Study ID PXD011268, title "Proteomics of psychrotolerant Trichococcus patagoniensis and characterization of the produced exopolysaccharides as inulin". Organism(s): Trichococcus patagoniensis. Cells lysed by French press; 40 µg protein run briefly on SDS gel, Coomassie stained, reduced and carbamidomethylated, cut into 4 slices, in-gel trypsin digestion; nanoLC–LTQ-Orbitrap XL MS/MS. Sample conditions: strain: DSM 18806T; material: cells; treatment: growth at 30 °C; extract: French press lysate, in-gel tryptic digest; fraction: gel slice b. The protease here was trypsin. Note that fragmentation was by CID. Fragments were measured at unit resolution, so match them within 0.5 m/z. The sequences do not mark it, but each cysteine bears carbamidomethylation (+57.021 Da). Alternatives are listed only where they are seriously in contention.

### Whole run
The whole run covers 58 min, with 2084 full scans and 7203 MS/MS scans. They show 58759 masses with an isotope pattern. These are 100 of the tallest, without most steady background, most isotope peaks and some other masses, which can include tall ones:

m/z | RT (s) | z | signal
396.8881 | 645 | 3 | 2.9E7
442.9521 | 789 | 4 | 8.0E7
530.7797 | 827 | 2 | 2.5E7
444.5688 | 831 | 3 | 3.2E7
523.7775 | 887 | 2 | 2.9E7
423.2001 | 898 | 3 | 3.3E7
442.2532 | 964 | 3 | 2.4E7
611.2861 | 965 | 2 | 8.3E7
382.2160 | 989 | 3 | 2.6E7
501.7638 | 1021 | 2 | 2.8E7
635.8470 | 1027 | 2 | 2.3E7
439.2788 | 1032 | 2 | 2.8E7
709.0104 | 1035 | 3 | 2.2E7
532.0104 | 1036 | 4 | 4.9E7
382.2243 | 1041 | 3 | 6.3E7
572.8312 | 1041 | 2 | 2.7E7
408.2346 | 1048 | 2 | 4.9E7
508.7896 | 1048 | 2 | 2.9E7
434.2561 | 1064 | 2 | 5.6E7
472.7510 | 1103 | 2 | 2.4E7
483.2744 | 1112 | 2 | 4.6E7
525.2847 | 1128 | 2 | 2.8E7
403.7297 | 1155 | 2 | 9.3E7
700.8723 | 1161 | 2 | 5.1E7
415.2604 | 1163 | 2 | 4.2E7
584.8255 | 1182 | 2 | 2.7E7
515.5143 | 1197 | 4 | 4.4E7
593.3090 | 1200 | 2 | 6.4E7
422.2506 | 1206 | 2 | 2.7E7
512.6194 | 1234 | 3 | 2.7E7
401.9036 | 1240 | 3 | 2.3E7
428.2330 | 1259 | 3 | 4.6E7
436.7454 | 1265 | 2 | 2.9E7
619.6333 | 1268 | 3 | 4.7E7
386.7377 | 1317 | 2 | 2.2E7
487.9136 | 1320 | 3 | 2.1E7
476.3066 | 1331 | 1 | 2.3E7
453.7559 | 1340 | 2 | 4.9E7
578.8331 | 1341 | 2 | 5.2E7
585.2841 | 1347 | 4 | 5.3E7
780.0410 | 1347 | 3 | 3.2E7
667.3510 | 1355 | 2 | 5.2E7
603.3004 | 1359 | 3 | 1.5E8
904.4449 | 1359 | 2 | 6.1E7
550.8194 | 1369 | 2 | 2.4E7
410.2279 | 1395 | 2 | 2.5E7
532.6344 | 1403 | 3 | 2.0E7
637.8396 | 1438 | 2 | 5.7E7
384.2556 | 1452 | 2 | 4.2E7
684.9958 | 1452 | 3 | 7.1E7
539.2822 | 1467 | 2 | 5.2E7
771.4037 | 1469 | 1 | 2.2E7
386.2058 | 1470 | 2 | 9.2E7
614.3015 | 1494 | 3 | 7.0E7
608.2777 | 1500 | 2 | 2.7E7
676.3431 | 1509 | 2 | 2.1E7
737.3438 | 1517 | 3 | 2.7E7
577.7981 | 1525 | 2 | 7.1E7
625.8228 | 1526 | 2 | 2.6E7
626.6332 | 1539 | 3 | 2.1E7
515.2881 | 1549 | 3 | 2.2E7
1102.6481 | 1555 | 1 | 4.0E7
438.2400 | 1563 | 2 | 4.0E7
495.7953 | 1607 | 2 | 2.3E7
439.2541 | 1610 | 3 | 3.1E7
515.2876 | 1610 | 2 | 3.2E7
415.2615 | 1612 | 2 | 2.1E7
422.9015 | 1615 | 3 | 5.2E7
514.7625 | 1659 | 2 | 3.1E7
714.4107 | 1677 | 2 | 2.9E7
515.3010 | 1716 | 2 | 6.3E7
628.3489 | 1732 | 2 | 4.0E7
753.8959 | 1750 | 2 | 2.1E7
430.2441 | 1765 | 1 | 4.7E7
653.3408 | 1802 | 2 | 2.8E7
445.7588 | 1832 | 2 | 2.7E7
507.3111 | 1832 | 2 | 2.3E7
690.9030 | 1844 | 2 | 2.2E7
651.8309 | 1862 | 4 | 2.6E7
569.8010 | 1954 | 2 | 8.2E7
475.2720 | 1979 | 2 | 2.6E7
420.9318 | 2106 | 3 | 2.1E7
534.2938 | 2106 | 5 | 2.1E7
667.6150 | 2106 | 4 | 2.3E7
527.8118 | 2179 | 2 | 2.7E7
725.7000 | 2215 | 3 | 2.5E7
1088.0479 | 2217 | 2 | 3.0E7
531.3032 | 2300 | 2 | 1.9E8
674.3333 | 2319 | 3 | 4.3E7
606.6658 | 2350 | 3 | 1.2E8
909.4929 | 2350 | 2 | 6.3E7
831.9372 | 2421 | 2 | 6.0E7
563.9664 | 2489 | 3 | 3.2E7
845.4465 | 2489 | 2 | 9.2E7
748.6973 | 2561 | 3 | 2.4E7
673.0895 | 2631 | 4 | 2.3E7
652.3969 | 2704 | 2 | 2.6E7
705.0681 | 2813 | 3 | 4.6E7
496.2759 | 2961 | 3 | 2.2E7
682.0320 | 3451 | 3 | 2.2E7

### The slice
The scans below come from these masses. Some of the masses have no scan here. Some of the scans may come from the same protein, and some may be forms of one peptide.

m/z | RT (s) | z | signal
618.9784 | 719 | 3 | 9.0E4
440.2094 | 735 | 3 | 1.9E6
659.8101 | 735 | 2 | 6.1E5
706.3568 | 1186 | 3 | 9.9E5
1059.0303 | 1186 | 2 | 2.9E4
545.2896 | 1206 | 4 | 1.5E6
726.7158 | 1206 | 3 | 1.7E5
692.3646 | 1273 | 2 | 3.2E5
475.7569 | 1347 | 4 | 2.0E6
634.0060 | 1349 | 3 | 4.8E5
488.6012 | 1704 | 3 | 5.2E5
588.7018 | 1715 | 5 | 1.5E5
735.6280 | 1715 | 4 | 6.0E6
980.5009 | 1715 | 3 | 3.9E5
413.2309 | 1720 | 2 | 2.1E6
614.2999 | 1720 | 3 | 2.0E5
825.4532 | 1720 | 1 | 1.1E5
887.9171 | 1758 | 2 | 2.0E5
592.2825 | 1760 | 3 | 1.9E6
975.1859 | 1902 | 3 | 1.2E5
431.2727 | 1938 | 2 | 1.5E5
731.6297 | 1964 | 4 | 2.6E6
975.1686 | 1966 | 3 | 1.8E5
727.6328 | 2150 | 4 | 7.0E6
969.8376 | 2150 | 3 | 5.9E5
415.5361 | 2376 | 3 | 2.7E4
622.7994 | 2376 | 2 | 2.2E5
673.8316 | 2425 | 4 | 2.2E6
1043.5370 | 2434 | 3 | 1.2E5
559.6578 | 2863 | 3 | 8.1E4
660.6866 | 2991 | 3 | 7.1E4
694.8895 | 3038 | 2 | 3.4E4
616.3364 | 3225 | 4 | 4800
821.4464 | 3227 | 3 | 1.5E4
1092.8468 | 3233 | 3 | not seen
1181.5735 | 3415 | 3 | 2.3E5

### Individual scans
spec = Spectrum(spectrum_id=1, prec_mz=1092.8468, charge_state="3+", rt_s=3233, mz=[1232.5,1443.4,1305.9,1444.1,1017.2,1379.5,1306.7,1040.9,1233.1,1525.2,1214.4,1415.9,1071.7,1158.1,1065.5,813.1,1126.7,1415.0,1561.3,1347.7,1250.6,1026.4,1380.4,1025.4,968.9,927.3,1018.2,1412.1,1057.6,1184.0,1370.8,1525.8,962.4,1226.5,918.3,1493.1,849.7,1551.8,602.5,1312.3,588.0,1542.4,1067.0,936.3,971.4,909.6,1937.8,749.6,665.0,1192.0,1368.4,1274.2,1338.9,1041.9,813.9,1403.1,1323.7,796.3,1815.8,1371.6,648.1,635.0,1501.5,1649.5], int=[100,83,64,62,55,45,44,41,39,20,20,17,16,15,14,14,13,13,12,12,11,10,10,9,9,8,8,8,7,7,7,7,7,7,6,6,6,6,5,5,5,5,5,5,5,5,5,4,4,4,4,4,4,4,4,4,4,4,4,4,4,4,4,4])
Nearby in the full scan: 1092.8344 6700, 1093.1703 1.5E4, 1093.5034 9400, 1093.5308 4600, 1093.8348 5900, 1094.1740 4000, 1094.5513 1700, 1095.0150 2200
Best hit: GVAYGAM(+15.99)FPDSIDTM(+15.99)HQANEFIALDDLFR
Reliability: firm, 99%
Fragment matches: 1232.5 is y21²⁺ | 1443.4 is y25²⁺ | 1305.9 is y22²⁺ | 1017.2 is y26³⁺ | 1379.5 is y23²⁺ | 1040.9 is y27³⁺ | 1525.2 is y26²⁺ | 1214.4 is b22²⁺ | 1158.1 is b21²⁺ | 813.1 is b8 | 1126.7 is y19²⁺ | 1415.0 is y24²⁺ | 1026.4 is y17²⁺ | 1025.4 is b10 | 968.9 is y16²⁺ | 927.3 is b17²⁺ | 1184.0 is y20²⁺ | 962.4 is y8 | 909.6 is y15-H2O²⁺

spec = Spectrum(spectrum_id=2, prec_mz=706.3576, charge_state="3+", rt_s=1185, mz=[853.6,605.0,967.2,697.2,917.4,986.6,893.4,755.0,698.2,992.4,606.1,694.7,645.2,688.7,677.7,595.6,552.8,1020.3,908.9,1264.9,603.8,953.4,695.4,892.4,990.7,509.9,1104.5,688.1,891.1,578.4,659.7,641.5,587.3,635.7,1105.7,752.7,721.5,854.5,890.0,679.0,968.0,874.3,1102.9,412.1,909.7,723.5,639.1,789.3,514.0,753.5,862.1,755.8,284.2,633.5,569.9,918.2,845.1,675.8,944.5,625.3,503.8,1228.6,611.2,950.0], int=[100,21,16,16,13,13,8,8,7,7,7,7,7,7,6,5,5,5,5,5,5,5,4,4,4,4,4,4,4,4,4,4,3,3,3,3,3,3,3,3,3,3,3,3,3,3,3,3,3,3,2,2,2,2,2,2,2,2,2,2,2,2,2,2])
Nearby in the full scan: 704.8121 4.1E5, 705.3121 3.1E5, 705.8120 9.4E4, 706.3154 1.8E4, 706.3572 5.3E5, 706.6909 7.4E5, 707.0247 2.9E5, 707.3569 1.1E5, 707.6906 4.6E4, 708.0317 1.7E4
Best hit: AIVQPGGSIKDQDSIEM(+15.99)ANK
Reliability: good, 90%
Fragment matches: 853.6 is y16²⁺ | 967.2 is y18²⁺ | 917.4 is y17²⁺ | 893.4 is b17²⁺ | 721.5 is y6 | 284.2 is b3

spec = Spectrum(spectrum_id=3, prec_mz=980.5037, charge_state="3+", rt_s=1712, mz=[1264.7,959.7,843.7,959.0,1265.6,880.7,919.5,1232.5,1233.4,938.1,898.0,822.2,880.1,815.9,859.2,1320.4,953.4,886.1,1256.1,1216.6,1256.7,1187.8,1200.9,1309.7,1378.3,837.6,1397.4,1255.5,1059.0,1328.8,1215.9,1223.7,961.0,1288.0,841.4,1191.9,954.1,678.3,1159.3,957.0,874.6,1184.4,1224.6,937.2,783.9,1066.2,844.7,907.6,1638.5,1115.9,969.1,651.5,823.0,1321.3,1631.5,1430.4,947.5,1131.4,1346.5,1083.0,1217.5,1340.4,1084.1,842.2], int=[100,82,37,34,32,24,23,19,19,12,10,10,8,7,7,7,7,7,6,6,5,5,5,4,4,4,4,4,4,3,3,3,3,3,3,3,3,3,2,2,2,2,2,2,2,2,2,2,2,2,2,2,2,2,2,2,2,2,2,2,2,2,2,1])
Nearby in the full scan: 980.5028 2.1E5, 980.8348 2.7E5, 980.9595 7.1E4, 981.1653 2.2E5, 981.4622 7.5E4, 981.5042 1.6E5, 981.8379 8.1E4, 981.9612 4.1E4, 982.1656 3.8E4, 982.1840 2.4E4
Against scan 2, the neutral mass is about 822.44 Da heavier. Shifted by that mass, divided by the ion's charge: that scan's y16²⁺ to 1264.7 (y23²⁺ here), y17²⁺ to 1328.8 (y24²⁺ here), y18²⁺ to 1378.3 (y25²⁺ here).
Best hit: AIVQPGGSIKDQDSIEM(+15.99)ANKYGITM(+15.99)LK
Reliability: firm, 99%
Fragment matches: 1264.7 is y23²⁺ | 843.7 is y23³⁺ | 919.5 is y25³⁺ | 815.9 is y14²⁺ | 1187.8 is y21²⁺ | 1309.7 is b13 | 1378.3 is y25²⁺ | 1397.4 is b26²⁺ | 1059.0 is y18²⁺ | 1328.8 is y24²⁺ | 841.4 is y7 | 678.3 is y6 | 1159.3 is y20²⁺ | 842.2 is y7 M+1

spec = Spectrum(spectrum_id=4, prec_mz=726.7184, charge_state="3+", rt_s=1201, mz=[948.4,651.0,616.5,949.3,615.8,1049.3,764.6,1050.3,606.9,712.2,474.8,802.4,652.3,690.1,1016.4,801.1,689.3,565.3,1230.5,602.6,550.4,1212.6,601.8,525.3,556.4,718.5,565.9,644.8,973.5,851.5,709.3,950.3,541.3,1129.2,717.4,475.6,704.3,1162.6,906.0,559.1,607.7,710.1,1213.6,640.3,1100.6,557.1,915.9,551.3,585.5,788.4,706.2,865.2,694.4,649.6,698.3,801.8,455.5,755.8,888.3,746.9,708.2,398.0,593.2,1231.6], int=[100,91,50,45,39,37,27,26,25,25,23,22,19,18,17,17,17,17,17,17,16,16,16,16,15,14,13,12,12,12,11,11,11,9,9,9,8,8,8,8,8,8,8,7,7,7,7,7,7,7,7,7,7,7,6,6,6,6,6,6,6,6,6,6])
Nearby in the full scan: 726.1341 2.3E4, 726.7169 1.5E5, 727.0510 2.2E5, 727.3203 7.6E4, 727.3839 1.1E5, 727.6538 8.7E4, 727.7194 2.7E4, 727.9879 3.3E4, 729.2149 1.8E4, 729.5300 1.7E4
Best hit: IDSVRDDSKITPEAPVGPGPK
Reliability: firm, 99%
Fragment matches: 948.4 is y10 | 651.0 is y7 | 949.3 is y10 M+1 | 615.8 is b11²⁺ | 1049.3 is y11 | 764.6 is b14²⁺ | 1050.3 is y11 M+1 | 606.9 is b11-H2O²⁺ | 474.8 is y10²⁺ | 1016.4 is b9 or b20²⁺ | 801.1 is b7 | 689.3 is y14²⁺ | 565.3 is b10²⁺ | 1230.5 is b11 | 525.3 is y11²⁺ | 851.5 is y9 | 1129.2 is b10 | 704.3 is y8-H2O | 1162.6 is y12 | 888.3 is b8 | 746.9 is y15²⁺ | 398.0 is y4 | 1231.6 is b11 M+1

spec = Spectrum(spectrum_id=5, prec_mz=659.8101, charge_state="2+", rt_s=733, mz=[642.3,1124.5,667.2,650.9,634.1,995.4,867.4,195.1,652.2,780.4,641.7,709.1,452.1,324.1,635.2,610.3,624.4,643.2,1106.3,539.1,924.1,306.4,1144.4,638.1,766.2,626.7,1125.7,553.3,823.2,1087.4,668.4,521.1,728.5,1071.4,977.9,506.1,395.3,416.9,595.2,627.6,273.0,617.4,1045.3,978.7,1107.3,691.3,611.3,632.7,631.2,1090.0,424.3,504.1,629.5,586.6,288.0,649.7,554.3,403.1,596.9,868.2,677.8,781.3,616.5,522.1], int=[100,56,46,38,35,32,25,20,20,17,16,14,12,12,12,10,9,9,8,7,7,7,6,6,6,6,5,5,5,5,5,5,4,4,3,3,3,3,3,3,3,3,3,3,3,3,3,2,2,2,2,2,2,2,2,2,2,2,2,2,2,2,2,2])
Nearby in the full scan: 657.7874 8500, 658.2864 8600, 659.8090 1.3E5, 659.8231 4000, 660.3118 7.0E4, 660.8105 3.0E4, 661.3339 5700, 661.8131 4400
Best hit: GHEQSIGGGTYGR
Reliability: firm, 99%
Fragment matches: 1124.5 is y11 | 667.2 is y7 | 650.9 is prec-H2O²⁺ | 995.4 is y10 | 867.4 is y9 | 195.1 is b2 | 652.2 is b6 | 780.4 is y8 | 709.1 is b7 | 452.1 is b4 | 324.1 is b3 | 610.3 is y6 | 1106.3 is y11-H2O | 539.1 is b5 | 1144.4 is b12 | 766.2 is b8 | 1125.7 is y11 M+1 | 553.3 is y5 | 823.2 is b9 | 1087.4 is b11 | 668.4 is y7 M+1 | 521.1 is b5-H2O | 395.3 is y3 | 691.3 is b7-H2O | 611.3 is y6 M+1 | 631.2 is y12²⁺ | 554.3 is y5 M+1 | 868.2 is y9 M+1 | 781.3 is y8 M+1

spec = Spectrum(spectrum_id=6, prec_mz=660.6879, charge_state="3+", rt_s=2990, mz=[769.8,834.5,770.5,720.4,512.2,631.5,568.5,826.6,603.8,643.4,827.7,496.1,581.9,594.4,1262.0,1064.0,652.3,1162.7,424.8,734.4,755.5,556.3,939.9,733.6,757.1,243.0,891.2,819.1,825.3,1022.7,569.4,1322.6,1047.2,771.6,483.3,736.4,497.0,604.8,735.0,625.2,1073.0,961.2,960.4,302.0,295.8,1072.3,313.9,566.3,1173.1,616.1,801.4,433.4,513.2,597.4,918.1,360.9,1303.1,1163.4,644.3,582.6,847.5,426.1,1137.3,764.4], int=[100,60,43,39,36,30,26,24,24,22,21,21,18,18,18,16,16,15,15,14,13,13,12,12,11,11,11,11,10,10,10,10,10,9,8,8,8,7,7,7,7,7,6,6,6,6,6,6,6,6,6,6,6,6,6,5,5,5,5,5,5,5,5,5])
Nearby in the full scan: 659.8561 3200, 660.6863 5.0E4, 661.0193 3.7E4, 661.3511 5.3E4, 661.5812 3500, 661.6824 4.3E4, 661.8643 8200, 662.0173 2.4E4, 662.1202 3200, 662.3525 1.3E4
Best hit: EALEAFLAIGERDGFITK
Reliability: firm, 99%
Fragment matches: 769.8 is y14²⁺ | 512.2 is y9²⁺ | 568.5 is y10²⁺ | 603.8 is y11²⁺ | 643.4 is b6-H2O | 594.4 is y16³⁺ | 734.4 is y13²⁺ | 556.3 is y15³⁺ | 1022.7 is y9 | 483.3 is y8²⁺ | 801.4 is b15-H2O²⁺ | 644.3 is b6-H2O M+1

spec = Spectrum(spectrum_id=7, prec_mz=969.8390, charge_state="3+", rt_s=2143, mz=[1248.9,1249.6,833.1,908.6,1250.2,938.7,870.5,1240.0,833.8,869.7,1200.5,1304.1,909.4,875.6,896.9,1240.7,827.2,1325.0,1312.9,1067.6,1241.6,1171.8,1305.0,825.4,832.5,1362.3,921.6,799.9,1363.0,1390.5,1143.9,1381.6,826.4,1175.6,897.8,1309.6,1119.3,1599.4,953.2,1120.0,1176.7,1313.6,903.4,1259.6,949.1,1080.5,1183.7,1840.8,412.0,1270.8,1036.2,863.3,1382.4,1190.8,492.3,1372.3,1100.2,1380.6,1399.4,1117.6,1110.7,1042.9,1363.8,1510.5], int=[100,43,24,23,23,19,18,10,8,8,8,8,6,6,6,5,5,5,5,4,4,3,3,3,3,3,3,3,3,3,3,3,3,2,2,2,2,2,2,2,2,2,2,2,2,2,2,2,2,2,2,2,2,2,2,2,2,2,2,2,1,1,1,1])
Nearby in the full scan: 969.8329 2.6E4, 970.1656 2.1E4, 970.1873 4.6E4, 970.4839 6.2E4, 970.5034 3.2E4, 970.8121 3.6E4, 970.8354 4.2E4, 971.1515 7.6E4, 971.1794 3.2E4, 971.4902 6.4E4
Against scan 3, the neutral mass is about 31.99 Da lighter. Shared peaks include scan 3's b13. Shifted by that mass, divided by the ion's charge: scan 3's y14²⁺ to 799.9, y21²⁺ to 1171.8, y23²⁺ to 1248.9, y23³⁺ to 833.1, y24²⁺ to 1312.9.
Best hit: AIVQPGGSIKDQDSIEMANKYGITMLK
Reliability: firm, 99%
Fragment matches: 1248.9 is y23²⁺ | 833.1 is y23³⁺ | 908.6 is y25³⁺ | 1250.2 is b24-H2O²⁺ | 1240.0 is y23-H2O²⁺ or y23-NH3²⁺ | 833.8 is b24-H2O³⁺ | 869.7 is y24-H2O³⁺ | 875.6 is y24³⁺ | 1325.0 is b25²⁺ | 1312.9 is y24²⁺ | 1067.6 is y9 | 1171.8 is y21²⁺ | 825.4 is y7 | 1362.3 is y25²⁺ | 799.9 is y14²⁺ | 1309.6 is b13

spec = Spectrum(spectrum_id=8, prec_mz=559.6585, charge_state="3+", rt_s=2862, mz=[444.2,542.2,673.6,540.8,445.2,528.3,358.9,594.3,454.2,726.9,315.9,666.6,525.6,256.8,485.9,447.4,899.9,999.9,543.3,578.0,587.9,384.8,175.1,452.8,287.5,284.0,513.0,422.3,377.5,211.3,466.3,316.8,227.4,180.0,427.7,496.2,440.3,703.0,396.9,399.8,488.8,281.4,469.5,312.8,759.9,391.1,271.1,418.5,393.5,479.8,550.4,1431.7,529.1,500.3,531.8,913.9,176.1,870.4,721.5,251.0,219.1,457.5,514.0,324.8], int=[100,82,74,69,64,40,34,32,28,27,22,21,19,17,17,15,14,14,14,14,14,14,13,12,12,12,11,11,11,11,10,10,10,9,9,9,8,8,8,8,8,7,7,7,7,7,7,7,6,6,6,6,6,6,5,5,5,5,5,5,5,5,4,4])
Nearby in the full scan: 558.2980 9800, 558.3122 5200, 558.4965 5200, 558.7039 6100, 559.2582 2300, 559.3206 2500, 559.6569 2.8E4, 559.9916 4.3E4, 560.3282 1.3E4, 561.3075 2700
Best hit: no reliable match

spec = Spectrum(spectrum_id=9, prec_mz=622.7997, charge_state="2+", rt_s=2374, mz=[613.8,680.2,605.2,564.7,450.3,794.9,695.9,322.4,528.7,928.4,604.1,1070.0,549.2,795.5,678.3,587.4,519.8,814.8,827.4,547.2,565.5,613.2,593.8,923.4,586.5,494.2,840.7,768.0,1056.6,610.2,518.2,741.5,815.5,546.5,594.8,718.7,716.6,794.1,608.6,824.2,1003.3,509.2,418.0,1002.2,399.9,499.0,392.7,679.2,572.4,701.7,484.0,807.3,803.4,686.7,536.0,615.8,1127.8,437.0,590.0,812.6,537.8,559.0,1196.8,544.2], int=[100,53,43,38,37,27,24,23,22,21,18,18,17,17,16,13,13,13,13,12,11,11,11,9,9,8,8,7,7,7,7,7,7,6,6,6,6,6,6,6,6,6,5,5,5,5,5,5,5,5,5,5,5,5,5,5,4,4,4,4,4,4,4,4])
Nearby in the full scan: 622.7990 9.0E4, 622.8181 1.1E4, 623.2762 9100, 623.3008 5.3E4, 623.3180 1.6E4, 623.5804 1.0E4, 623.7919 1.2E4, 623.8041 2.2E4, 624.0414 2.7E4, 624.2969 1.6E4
Best hit: GMQTFMVQFR
Reliability: firm, 99%
Fragment matches: 613.8 is prec-H2O²⁺ | 680.2 is y5 | 450.3 is y3 | 322.4 is y2 | 528.7 is y8²⁺ | 928.4 is y7 | 549.2 is y4 | 795.5 is b7 | 678.3 is b6-H2O | 519.8 is y8-H2O²⁺ | 827.4 is y6 | 547.2 is b5-H2O | 923.4 is b8 | 1056.6 is y8 | 418.0 is b4

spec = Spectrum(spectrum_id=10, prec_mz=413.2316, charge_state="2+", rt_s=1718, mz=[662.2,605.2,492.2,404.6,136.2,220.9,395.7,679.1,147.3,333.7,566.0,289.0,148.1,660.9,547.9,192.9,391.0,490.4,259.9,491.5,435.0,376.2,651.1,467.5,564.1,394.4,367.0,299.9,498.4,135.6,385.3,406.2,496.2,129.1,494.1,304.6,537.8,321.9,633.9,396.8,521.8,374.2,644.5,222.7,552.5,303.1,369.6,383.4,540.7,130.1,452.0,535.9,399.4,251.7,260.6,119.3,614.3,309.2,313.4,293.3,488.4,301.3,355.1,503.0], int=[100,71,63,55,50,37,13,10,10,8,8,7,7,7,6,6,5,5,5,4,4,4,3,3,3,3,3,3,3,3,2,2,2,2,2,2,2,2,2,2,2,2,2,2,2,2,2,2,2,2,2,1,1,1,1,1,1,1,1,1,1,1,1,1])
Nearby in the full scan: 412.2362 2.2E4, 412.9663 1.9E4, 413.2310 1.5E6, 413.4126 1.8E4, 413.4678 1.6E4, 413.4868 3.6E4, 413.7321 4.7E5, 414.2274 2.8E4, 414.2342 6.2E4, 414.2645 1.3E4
Best hit: YGITMLK
Reliability: firm, 99%
Fragment matches: 662.2 is y6 | 605.2 is y5 | 492.2 is y4 | 220.9 is b2 | 679.1 is b6 | 333.7 is b3 | 566.0 is b5 | 192.9 is a2 | 391.0 is y3 | 259.9 is y2 | 435.0 is b4 | 651.1 is a6

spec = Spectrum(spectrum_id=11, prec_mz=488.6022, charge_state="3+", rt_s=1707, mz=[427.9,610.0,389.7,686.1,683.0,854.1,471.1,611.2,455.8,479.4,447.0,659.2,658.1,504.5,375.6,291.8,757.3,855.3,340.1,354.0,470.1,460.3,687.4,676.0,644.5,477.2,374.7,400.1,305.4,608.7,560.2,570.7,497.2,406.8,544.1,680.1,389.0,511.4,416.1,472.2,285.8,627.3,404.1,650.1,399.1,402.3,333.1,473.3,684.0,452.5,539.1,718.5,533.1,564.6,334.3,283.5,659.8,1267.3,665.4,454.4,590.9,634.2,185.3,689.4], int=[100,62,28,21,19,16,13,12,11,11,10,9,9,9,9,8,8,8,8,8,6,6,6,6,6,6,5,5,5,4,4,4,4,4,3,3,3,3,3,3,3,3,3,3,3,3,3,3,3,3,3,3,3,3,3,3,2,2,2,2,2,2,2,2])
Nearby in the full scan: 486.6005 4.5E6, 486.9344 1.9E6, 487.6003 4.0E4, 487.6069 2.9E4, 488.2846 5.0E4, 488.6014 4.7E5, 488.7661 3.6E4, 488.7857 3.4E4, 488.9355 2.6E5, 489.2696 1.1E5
Best hit: LPHYVPADDPLVK
Reliability: firm, 99%
Fragment matches: 427.9 is y8²⁺ | 610.0 is b5 or b11²⁺ | 389.7 is b7²⁺ | 686.1 is y6 | 854.1 is y8 | 447.0 is b8²⁺ | 659.2 is b12²⁺ | 504.5 is b9²⁺ | 757.3 is y7 | 354.0 is b6²⁺ | 477.2 is y9²⁺ | 627.3 is y11²⁺

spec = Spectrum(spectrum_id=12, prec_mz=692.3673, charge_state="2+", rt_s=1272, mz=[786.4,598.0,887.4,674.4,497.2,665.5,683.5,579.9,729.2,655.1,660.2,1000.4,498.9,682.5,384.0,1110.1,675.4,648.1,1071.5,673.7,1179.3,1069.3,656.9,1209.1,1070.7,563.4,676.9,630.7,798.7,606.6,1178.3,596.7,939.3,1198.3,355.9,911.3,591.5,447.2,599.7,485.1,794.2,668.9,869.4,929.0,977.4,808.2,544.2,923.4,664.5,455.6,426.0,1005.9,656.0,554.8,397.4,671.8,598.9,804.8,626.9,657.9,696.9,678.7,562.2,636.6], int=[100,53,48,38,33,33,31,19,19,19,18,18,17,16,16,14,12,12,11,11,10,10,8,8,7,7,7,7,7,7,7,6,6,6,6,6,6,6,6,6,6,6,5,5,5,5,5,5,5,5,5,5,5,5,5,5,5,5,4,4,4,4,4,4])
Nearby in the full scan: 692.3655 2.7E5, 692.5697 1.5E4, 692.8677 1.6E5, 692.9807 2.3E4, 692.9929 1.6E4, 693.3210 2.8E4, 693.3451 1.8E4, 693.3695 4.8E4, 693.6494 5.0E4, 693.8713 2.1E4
Best hit: AAVAAITGPQDDVR
Reliability: firm, 99%
Fragment matches: 786.4 is y7 | 598.0 is b7 | 887.4 is y8 | 497.2 is b6 | 683.5 is prec-H2O²⁺ | 729.2 is y6 | 655.1 is b8 | 1000.4 is y9 | 384.0 is b5 | 1110.1 is b12 | 1071.5 is y10 | 656.9 is y13²⁺ | 869.4 is y8-H2O | 977.4 is b11-H2O | 656.0 is b8 M+1 | 598.9 is b7 M+1

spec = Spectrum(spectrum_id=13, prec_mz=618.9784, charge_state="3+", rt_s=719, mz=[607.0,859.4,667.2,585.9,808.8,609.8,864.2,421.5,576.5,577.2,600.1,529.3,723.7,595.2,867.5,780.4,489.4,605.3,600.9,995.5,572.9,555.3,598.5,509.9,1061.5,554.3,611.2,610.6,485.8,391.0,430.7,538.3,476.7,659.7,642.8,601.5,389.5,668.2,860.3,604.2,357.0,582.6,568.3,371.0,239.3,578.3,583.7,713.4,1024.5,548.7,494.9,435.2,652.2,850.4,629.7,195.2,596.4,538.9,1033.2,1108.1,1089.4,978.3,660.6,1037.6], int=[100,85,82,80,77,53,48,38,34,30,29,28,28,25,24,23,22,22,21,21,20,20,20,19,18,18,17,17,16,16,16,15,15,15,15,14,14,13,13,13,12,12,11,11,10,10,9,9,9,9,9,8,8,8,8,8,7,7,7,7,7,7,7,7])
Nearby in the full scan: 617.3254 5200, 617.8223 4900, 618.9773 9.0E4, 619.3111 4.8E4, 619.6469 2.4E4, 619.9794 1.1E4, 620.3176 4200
Against scan 5, this peptide measures about 536.31 Da heavier. Shared peaks include that scan's y7, y8, y9 and y10.
Best hit: HTGLKGHEQSIGGGTYGR
Reliability: firm, 99%
Fragment matches: 859.4 is y17²⁺ | 667.2 is y7 | 585.9 is b11-H2O²⁺ | 808.8 is y16²⁺ | 421.5 is y12³⁺ | 529.3 is b10-H2O²⁺ | 867.5 is y9 | 780.4 is y8 | 489.4 is y10-H2O²⁺ | 995.5 is y10 | 485.8 is b9-H2O²⁺ | 430.7 is b8²⁺ | 538.3 is b10²⁺ | 659.7 is y13²⁺ | 642.8 is b13-H2O²⁺ | 668.2 is y7 M+1 | 713.4 is b7-H2O | 494.9 is b9²⁺ | 850.4 is y9-NH3 or y17-H2O²⁺

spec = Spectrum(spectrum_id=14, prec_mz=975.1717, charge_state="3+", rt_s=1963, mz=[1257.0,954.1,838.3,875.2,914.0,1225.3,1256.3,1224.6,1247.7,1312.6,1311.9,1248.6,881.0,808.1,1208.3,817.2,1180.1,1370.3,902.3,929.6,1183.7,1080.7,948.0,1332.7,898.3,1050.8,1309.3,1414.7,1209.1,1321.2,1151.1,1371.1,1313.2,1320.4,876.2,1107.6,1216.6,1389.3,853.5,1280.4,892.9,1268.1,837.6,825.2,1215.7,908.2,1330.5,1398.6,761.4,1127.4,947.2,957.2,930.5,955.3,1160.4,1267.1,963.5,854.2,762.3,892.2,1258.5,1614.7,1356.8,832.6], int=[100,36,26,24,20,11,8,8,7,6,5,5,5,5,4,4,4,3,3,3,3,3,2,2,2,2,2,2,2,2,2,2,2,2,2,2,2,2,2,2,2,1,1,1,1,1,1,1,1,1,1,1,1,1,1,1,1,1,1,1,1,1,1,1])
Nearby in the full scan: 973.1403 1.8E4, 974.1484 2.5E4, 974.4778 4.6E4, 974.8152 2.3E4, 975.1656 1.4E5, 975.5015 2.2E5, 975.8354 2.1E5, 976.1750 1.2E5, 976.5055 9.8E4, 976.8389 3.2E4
Compared with scan 3, the neutral mass is about 16.00 Da lighter. Moved by the same mass, divided by the ion's charge: that scan's y14²⁺ to 808.1, y23²⁺ to 1257.0, y23³⁺ to 838.3, y25²⁺ to 1370.3, y25³⁺ to 914.0.
Best hit: AIVQPGGSIKDQDSIEM(+15.99)ANKYGITMLK
Reliability: good, 95%
Fragment matches: 1257.0 is y23²⁺ | 838.3 is y23³⁺ | 875.2 is y24-H2O³⁺ or y24-NH3³⁺ | 914.0 is y25³⁺ | 1247.7 is y23-H2O²⁺ | 881.0 is y24³⁺ | 808.1 is y14²⁺ | 1370.3 is y25²⁺ | 1332.7 is b25²⁺

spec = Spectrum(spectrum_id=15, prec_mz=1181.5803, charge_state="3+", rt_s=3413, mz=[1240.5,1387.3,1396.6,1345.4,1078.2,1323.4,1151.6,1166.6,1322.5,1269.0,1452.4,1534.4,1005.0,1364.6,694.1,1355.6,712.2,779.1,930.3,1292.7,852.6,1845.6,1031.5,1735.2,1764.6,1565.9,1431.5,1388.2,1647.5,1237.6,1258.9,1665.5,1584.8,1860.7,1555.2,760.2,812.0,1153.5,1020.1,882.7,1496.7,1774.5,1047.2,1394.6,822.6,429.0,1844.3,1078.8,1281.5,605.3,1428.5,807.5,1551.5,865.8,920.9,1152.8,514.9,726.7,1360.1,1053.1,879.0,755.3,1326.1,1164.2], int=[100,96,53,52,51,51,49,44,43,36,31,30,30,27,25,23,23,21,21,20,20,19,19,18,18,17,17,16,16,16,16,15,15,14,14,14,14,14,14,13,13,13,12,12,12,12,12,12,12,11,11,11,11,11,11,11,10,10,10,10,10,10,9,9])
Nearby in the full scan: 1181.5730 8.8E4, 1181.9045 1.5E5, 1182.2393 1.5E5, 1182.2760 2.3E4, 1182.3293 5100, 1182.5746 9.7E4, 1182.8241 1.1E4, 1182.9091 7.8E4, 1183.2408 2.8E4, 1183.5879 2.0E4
Best hit: IAIEQAEAANAIEGAVLASDAFFPM(+15.99)NDSVEYAAK
Reliability: tentative, 60%
Fragment matches: 1240.5 is y11 | 1387.3 is y12 | 1078.2 is b22²⁺ | 1323.4 is y25²⁺ | 1151.6 is b23²⁺ | 1452.4 is b15 | 1534.4 is y13 | 1005.0 is b21²⁺ | 694.1 is y12²⁺ | 1388.2 is y12 M+1 | 1394.6 is y27²⁺ | 1551.5 is b16 | 755.3 is b7

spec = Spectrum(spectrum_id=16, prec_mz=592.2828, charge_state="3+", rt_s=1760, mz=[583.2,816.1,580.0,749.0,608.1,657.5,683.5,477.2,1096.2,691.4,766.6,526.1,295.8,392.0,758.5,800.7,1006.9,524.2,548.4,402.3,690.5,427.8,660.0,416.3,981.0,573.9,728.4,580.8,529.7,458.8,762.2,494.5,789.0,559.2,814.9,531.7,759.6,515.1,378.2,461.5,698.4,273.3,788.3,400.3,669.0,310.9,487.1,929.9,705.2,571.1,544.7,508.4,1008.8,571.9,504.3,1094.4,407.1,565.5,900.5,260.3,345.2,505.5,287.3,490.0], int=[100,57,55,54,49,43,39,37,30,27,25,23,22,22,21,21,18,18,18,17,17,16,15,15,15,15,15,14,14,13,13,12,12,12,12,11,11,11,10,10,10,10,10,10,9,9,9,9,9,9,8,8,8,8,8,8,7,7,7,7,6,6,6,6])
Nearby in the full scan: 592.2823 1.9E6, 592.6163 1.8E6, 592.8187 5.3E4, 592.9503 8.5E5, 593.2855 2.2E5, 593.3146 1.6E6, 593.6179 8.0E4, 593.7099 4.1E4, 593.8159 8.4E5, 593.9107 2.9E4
Best hit: GSSDDKGPTMAAYYALK
Reliability: good, 85%
Fragment matches: 816.1 is y15²⁺ | 657.5 is y12²⁺ or y5 | 477.2 is y13³⁺ or y4-NH3 | 295.8 is b6²⁺ | 758.5 is b15²⁺ | 524.2 is b11²⁺ | 728.4 is y6 | 814.9 is b16²⁺ | 400.3 is y7²⁺ | 260.3 is y2

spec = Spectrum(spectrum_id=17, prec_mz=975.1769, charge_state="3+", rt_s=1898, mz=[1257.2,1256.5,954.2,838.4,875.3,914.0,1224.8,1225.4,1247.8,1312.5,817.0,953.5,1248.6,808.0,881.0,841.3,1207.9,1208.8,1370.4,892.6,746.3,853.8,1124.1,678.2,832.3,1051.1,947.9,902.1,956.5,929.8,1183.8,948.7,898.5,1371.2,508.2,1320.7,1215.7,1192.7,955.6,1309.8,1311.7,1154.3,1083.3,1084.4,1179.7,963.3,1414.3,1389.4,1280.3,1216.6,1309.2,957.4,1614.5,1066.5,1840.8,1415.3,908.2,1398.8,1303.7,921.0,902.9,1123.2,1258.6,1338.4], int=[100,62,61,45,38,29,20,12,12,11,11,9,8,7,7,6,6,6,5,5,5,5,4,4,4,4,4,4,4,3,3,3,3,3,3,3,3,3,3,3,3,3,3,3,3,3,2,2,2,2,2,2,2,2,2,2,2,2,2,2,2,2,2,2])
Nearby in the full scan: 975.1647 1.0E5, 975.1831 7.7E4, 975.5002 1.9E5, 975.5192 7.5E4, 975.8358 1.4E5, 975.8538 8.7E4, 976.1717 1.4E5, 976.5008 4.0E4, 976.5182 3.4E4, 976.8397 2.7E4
Same precursor as scan 14. A modification may sit on another residue here, which would move the fragments between the two sites. Shared peaks include that scan's y14²⁺, y23²⁺, y23³⁺, y25²⁺ and y25³⁺.
Best hit: AIVQPGGSIKDQDSIEMANKYGITM(+15.99)LK
Reliability: firm, 98%
Fragment matches: 1256.5 is y23²⁺ | 838.4 is y23³⁺ | 914.0 is y25³⁺ | 1247.8 is y23-H2O²⁺ | 1312.5 is y24-NH3²⁺ | 808.0 is y14²⁺ | 841.3 is y7 | 1370.4 is y25²⁺ | 678.2 is y6 | 1051.1 is y18²⁺ | 508.2 is y4 | 1320.7 is y24²⁺ | 1309.8 is b13 | 1311.7 is y24-H2O²⁺ | 1179.7 is y21²⁺ | 1389.4 is b26²⁺ | 1840.8 is b18

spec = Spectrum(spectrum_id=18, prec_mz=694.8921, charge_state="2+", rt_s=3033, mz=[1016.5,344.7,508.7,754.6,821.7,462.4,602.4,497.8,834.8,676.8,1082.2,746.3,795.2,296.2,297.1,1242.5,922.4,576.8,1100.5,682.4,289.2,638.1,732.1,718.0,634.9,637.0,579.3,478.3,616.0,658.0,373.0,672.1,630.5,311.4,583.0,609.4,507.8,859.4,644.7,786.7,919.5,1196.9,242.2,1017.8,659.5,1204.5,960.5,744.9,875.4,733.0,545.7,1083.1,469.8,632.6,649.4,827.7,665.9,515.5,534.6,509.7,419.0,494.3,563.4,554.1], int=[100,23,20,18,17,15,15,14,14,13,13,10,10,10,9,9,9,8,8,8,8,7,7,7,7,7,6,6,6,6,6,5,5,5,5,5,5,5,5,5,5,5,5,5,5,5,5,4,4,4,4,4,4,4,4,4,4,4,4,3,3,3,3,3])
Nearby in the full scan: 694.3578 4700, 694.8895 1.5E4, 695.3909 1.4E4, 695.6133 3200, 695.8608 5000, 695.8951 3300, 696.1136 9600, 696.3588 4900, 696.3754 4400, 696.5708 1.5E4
Best hit: LAGMPLYQLLGGR
Reliability: firm, 99%
Fragment matches: 1016.5 is y9 | 508.7 is y9²⁺ | 746.3 is b7 | 1100.5 is b10 | 289.2 is y3 | 373.0 is b4 | 919.5 is y8 | 242.2 is b3 | 1204.5 is y11 | 515.5 is y5

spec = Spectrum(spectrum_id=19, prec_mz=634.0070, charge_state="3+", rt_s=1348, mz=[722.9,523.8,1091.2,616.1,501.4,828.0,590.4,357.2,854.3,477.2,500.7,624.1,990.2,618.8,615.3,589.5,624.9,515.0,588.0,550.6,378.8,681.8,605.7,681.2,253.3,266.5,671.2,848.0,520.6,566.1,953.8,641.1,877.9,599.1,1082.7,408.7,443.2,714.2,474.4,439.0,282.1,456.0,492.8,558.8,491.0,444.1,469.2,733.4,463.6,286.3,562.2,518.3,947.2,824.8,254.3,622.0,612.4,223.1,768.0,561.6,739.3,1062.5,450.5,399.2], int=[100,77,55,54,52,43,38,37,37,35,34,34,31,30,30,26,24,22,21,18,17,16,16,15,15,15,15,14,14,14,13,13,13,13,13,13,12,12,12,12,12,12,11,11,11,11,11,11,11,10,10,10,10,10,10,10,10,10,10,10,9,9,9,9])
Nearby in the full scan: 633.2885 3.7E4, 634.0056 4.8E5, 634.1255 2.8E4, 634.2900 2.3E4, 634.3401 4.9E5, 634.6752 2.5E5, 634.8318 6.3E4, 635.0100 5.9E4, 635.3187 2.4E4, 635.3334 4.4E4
Relative to scan 11, the neutral mass is about 436.21 Da heavier. Recurring here: that scan's y8 and y9²⁺. Moved by the same mass, divided by the ion's charge: scan 11's b9²⁺ to 722.9 (b14²⁺ here).
Best hit: GGHGKLPHYVPADDPLVK
Reliability: firm, 99%
Fragment matches: 722.9 is b14²⁺ | 523.8 is b10²⁺ | 828.0 is b16²⁺ | 854.3 is y8 | 477.2 is y9²⁺ | 615.3 is y17³⁺ | 515.0 is b10-H2O²⁺ or b15³⁺ | 877.9 is b17²⁺ | 474.4 is b9²⁺ | 558.8 is y10²⁺ | 286.3 is y5²⁺ | 824.8 is y15²⁺ | 739.3 is y7-H2O

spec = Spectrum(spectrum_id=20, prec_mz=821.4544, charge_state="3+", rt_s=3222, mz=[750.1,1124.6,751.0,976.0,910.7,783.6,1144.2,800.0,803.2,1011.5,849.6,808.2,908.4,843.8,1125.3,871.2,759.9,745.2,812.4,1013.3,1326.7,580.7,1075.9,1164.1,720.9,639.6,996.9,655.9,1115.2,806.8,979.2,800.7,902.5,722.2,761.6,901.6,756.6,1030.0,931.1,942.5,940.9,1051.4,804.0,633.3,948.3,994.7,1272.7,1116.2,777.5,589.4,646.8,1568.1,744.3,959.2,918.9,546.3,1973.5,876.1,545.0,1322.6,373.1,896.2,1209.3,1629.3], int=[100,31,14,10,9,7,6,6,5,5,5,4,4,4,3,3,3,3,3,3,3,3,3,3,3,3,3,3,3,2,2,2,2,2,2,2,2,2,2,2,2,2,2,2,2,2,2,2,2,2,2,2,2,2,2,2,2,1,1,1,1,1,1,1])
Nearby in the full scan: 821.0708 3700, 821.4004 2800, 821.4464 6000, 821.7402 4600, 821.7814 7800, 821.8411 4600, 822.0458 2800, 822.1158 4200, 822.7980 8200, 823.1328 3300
Best hit: ITPEAPVGPGPKEALEAFLAIGER
Reliability: firm, 99%
Fragment matches: 750.1 is y22³⁺ | 1124.6 is y22²⁺ | 976.0 is y19²⁺ | 1011.5 is y20²⁺ | 849.6 is y16²⁺ | 1326.7 is b14-H2O

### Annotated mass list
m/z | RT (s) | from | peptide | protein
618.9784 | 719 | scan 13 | HTGLKGHEQSIGGGTYGR | Succinyl-diaminopimelate desuccinylase (A0A2T5IKL9)
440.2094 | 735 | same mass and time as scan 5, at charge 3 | GHEQSIGGGTYGR | Succinyl-diaminopimelate desuccinylase (A0A2T5IKL9)
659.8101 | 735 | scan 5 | GHEQSIGGGTYGR | Succinyl-diaminopimelate desuccinylase (A0A2T5IKL9)
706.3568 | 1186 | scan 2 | AIVQPGGSIKDQDSIEM(+15.99)ANK | purH
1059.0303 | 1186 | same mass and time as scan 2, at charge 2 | AIVQPGGSIKDQDSIEM(+15.99)ANK | purH
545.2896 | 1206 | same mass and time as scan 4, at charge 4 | IDSVRDDSKITPEAPVGPGPK | Succinyl-diaminopimelate desuccinylase (A0A2T5IKL9)
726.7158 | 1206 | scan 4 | IDSVRDDSKITPEAPVGPGPK | Succinyl-diaminopimelate desuccinylase (A0A2T5IKL9)
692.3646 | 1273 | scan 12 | AAVAAITGPQDDVR | Aminotransferase (A0A2T5IPI4)
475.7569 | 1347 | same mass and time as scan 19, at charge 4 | GGHGKLPHYVPADDPLVK | Succinyl-diaminopimelate desuccinylase (A0A2T5IKL9)
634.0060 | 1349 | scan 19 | GGHGKLPHYVPADDPLVK | Succinyl-diaminopimelate desuccinylase (A0A2T5IKL9)
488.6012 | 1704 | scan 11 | LPHYVPADDPLVK | Succinyl-diaminopimelate desuccinylase (A0A2T5IKL9)
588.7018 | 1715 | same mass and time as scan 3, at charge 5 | AIVQPGGSIKDQDSIEM(+15.99)ANKYGITM(+15.99)LK | purH
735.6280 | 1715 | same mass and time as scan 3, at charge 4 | AIVQPGGSIKDQDSIEM(+15.99)ANKYGITM(+15.99)LK | purH
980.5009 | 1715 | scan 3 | AIVQPGGSIKDQDSIEM(+15.99)ANKYGITM(+15.99)LK | purH
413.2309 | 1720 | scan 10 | YGITMLK | purH
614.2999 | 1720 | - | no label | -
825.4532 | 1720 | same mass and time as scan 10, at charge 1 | YGITMLK | purH
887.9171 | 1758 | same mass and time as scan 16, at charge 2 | GSSDDKGPTMAAYYALK | Succinyl-diaminopimelate desuccinylase (A0A2T5IKL9)
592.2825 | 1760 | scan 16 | GSSDDKGPTMAAYYALK | Succinyl-diaminopimelate desuccinylase (A0A2T5IKL9)
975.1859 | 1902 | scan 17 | AIVQPGGSIKDQDSIEMANKYGITM(+15.99)LK | purH
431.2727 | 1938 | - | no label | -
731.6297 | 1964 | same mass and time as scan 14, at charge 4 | AIVQPGGSIKDQDSIEM(+15.99)ANKYGITMLK | purH
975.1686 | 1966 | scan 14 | AIVQPGGSIKDQDSIEM(+15.99)ANKYGITMLK | purH
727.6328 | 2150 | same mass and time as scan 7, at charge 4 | AIVQPGGSIKDQDSIEMANKYGITMLK | purH
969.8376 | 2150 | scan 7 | AIVQPGGSIKDQDSIEMANKYGITMLK | purH
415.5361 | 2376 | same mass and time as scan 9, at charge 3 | GMQTFMVQFR | Succinyl-diaminopimelate desuccinylase (A0A2T5IKL9)
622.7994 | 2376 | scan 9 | GMQTFMVQFR | Succinyl-diaminopimelate desuccinylase (A0A2T5IKL9)
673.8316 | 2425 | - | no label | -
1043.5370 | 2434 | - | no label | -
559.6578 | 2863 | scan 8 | no label | -
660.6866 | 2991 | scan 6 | EALEAFLAIGERDGFITK | Succinyl-diaminopimelate desuccinylase (A0A2T5IKL9)
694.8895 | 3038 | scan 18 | LAGMPLYQLLGGR | Mannonate dehydratase (A0A2T5INJ3)
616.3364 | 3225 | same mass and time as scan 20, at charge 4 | ITPEAPVGPGPKEALEAFLAIGER | Succinyl-diaminopimelate desuccinylase (A0A2T5IKL9)
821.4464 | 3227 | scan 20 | ITPEAPVGPGPKEALEAFLAIGER | Succinyl-diaminopimelate desuccinylase (A0A2T5IKL9)
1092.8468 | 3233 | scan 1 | GVAYGAM(+15.99)FPDSIDTM(+15.99)HQANEFIALDDLFR | Succinyl-diaminopimelate desuccinylase (A0A2T5IKL9)
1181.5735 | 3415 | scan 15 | IAIEQAEAANAIEGAVLASDAFFPM(+15.99)NDSVEYAAK (uncertain) | purH, if the peptide is right

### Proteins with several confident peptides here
- Scans 1, 4, 5, 6, 9, 11, 13, 16, 19 and 20: 10 peptides of Succinyl-diaminopimelate desuccinylase (C8U37_109141, A0A2T5IKL9). These scans cover residues 26-64, 115-131, 187-196, 377-394, 403-420 and 425-453 of its 467 residues.
- Scans 2, 3, 7, 10, 14 and 17: 3 peptides of Bifunctional purine biosynthesis protein PurH (purH, A0A2T5III6). These scans cover residues 479-505 of its 513 residues. Scan 15 may belong here too.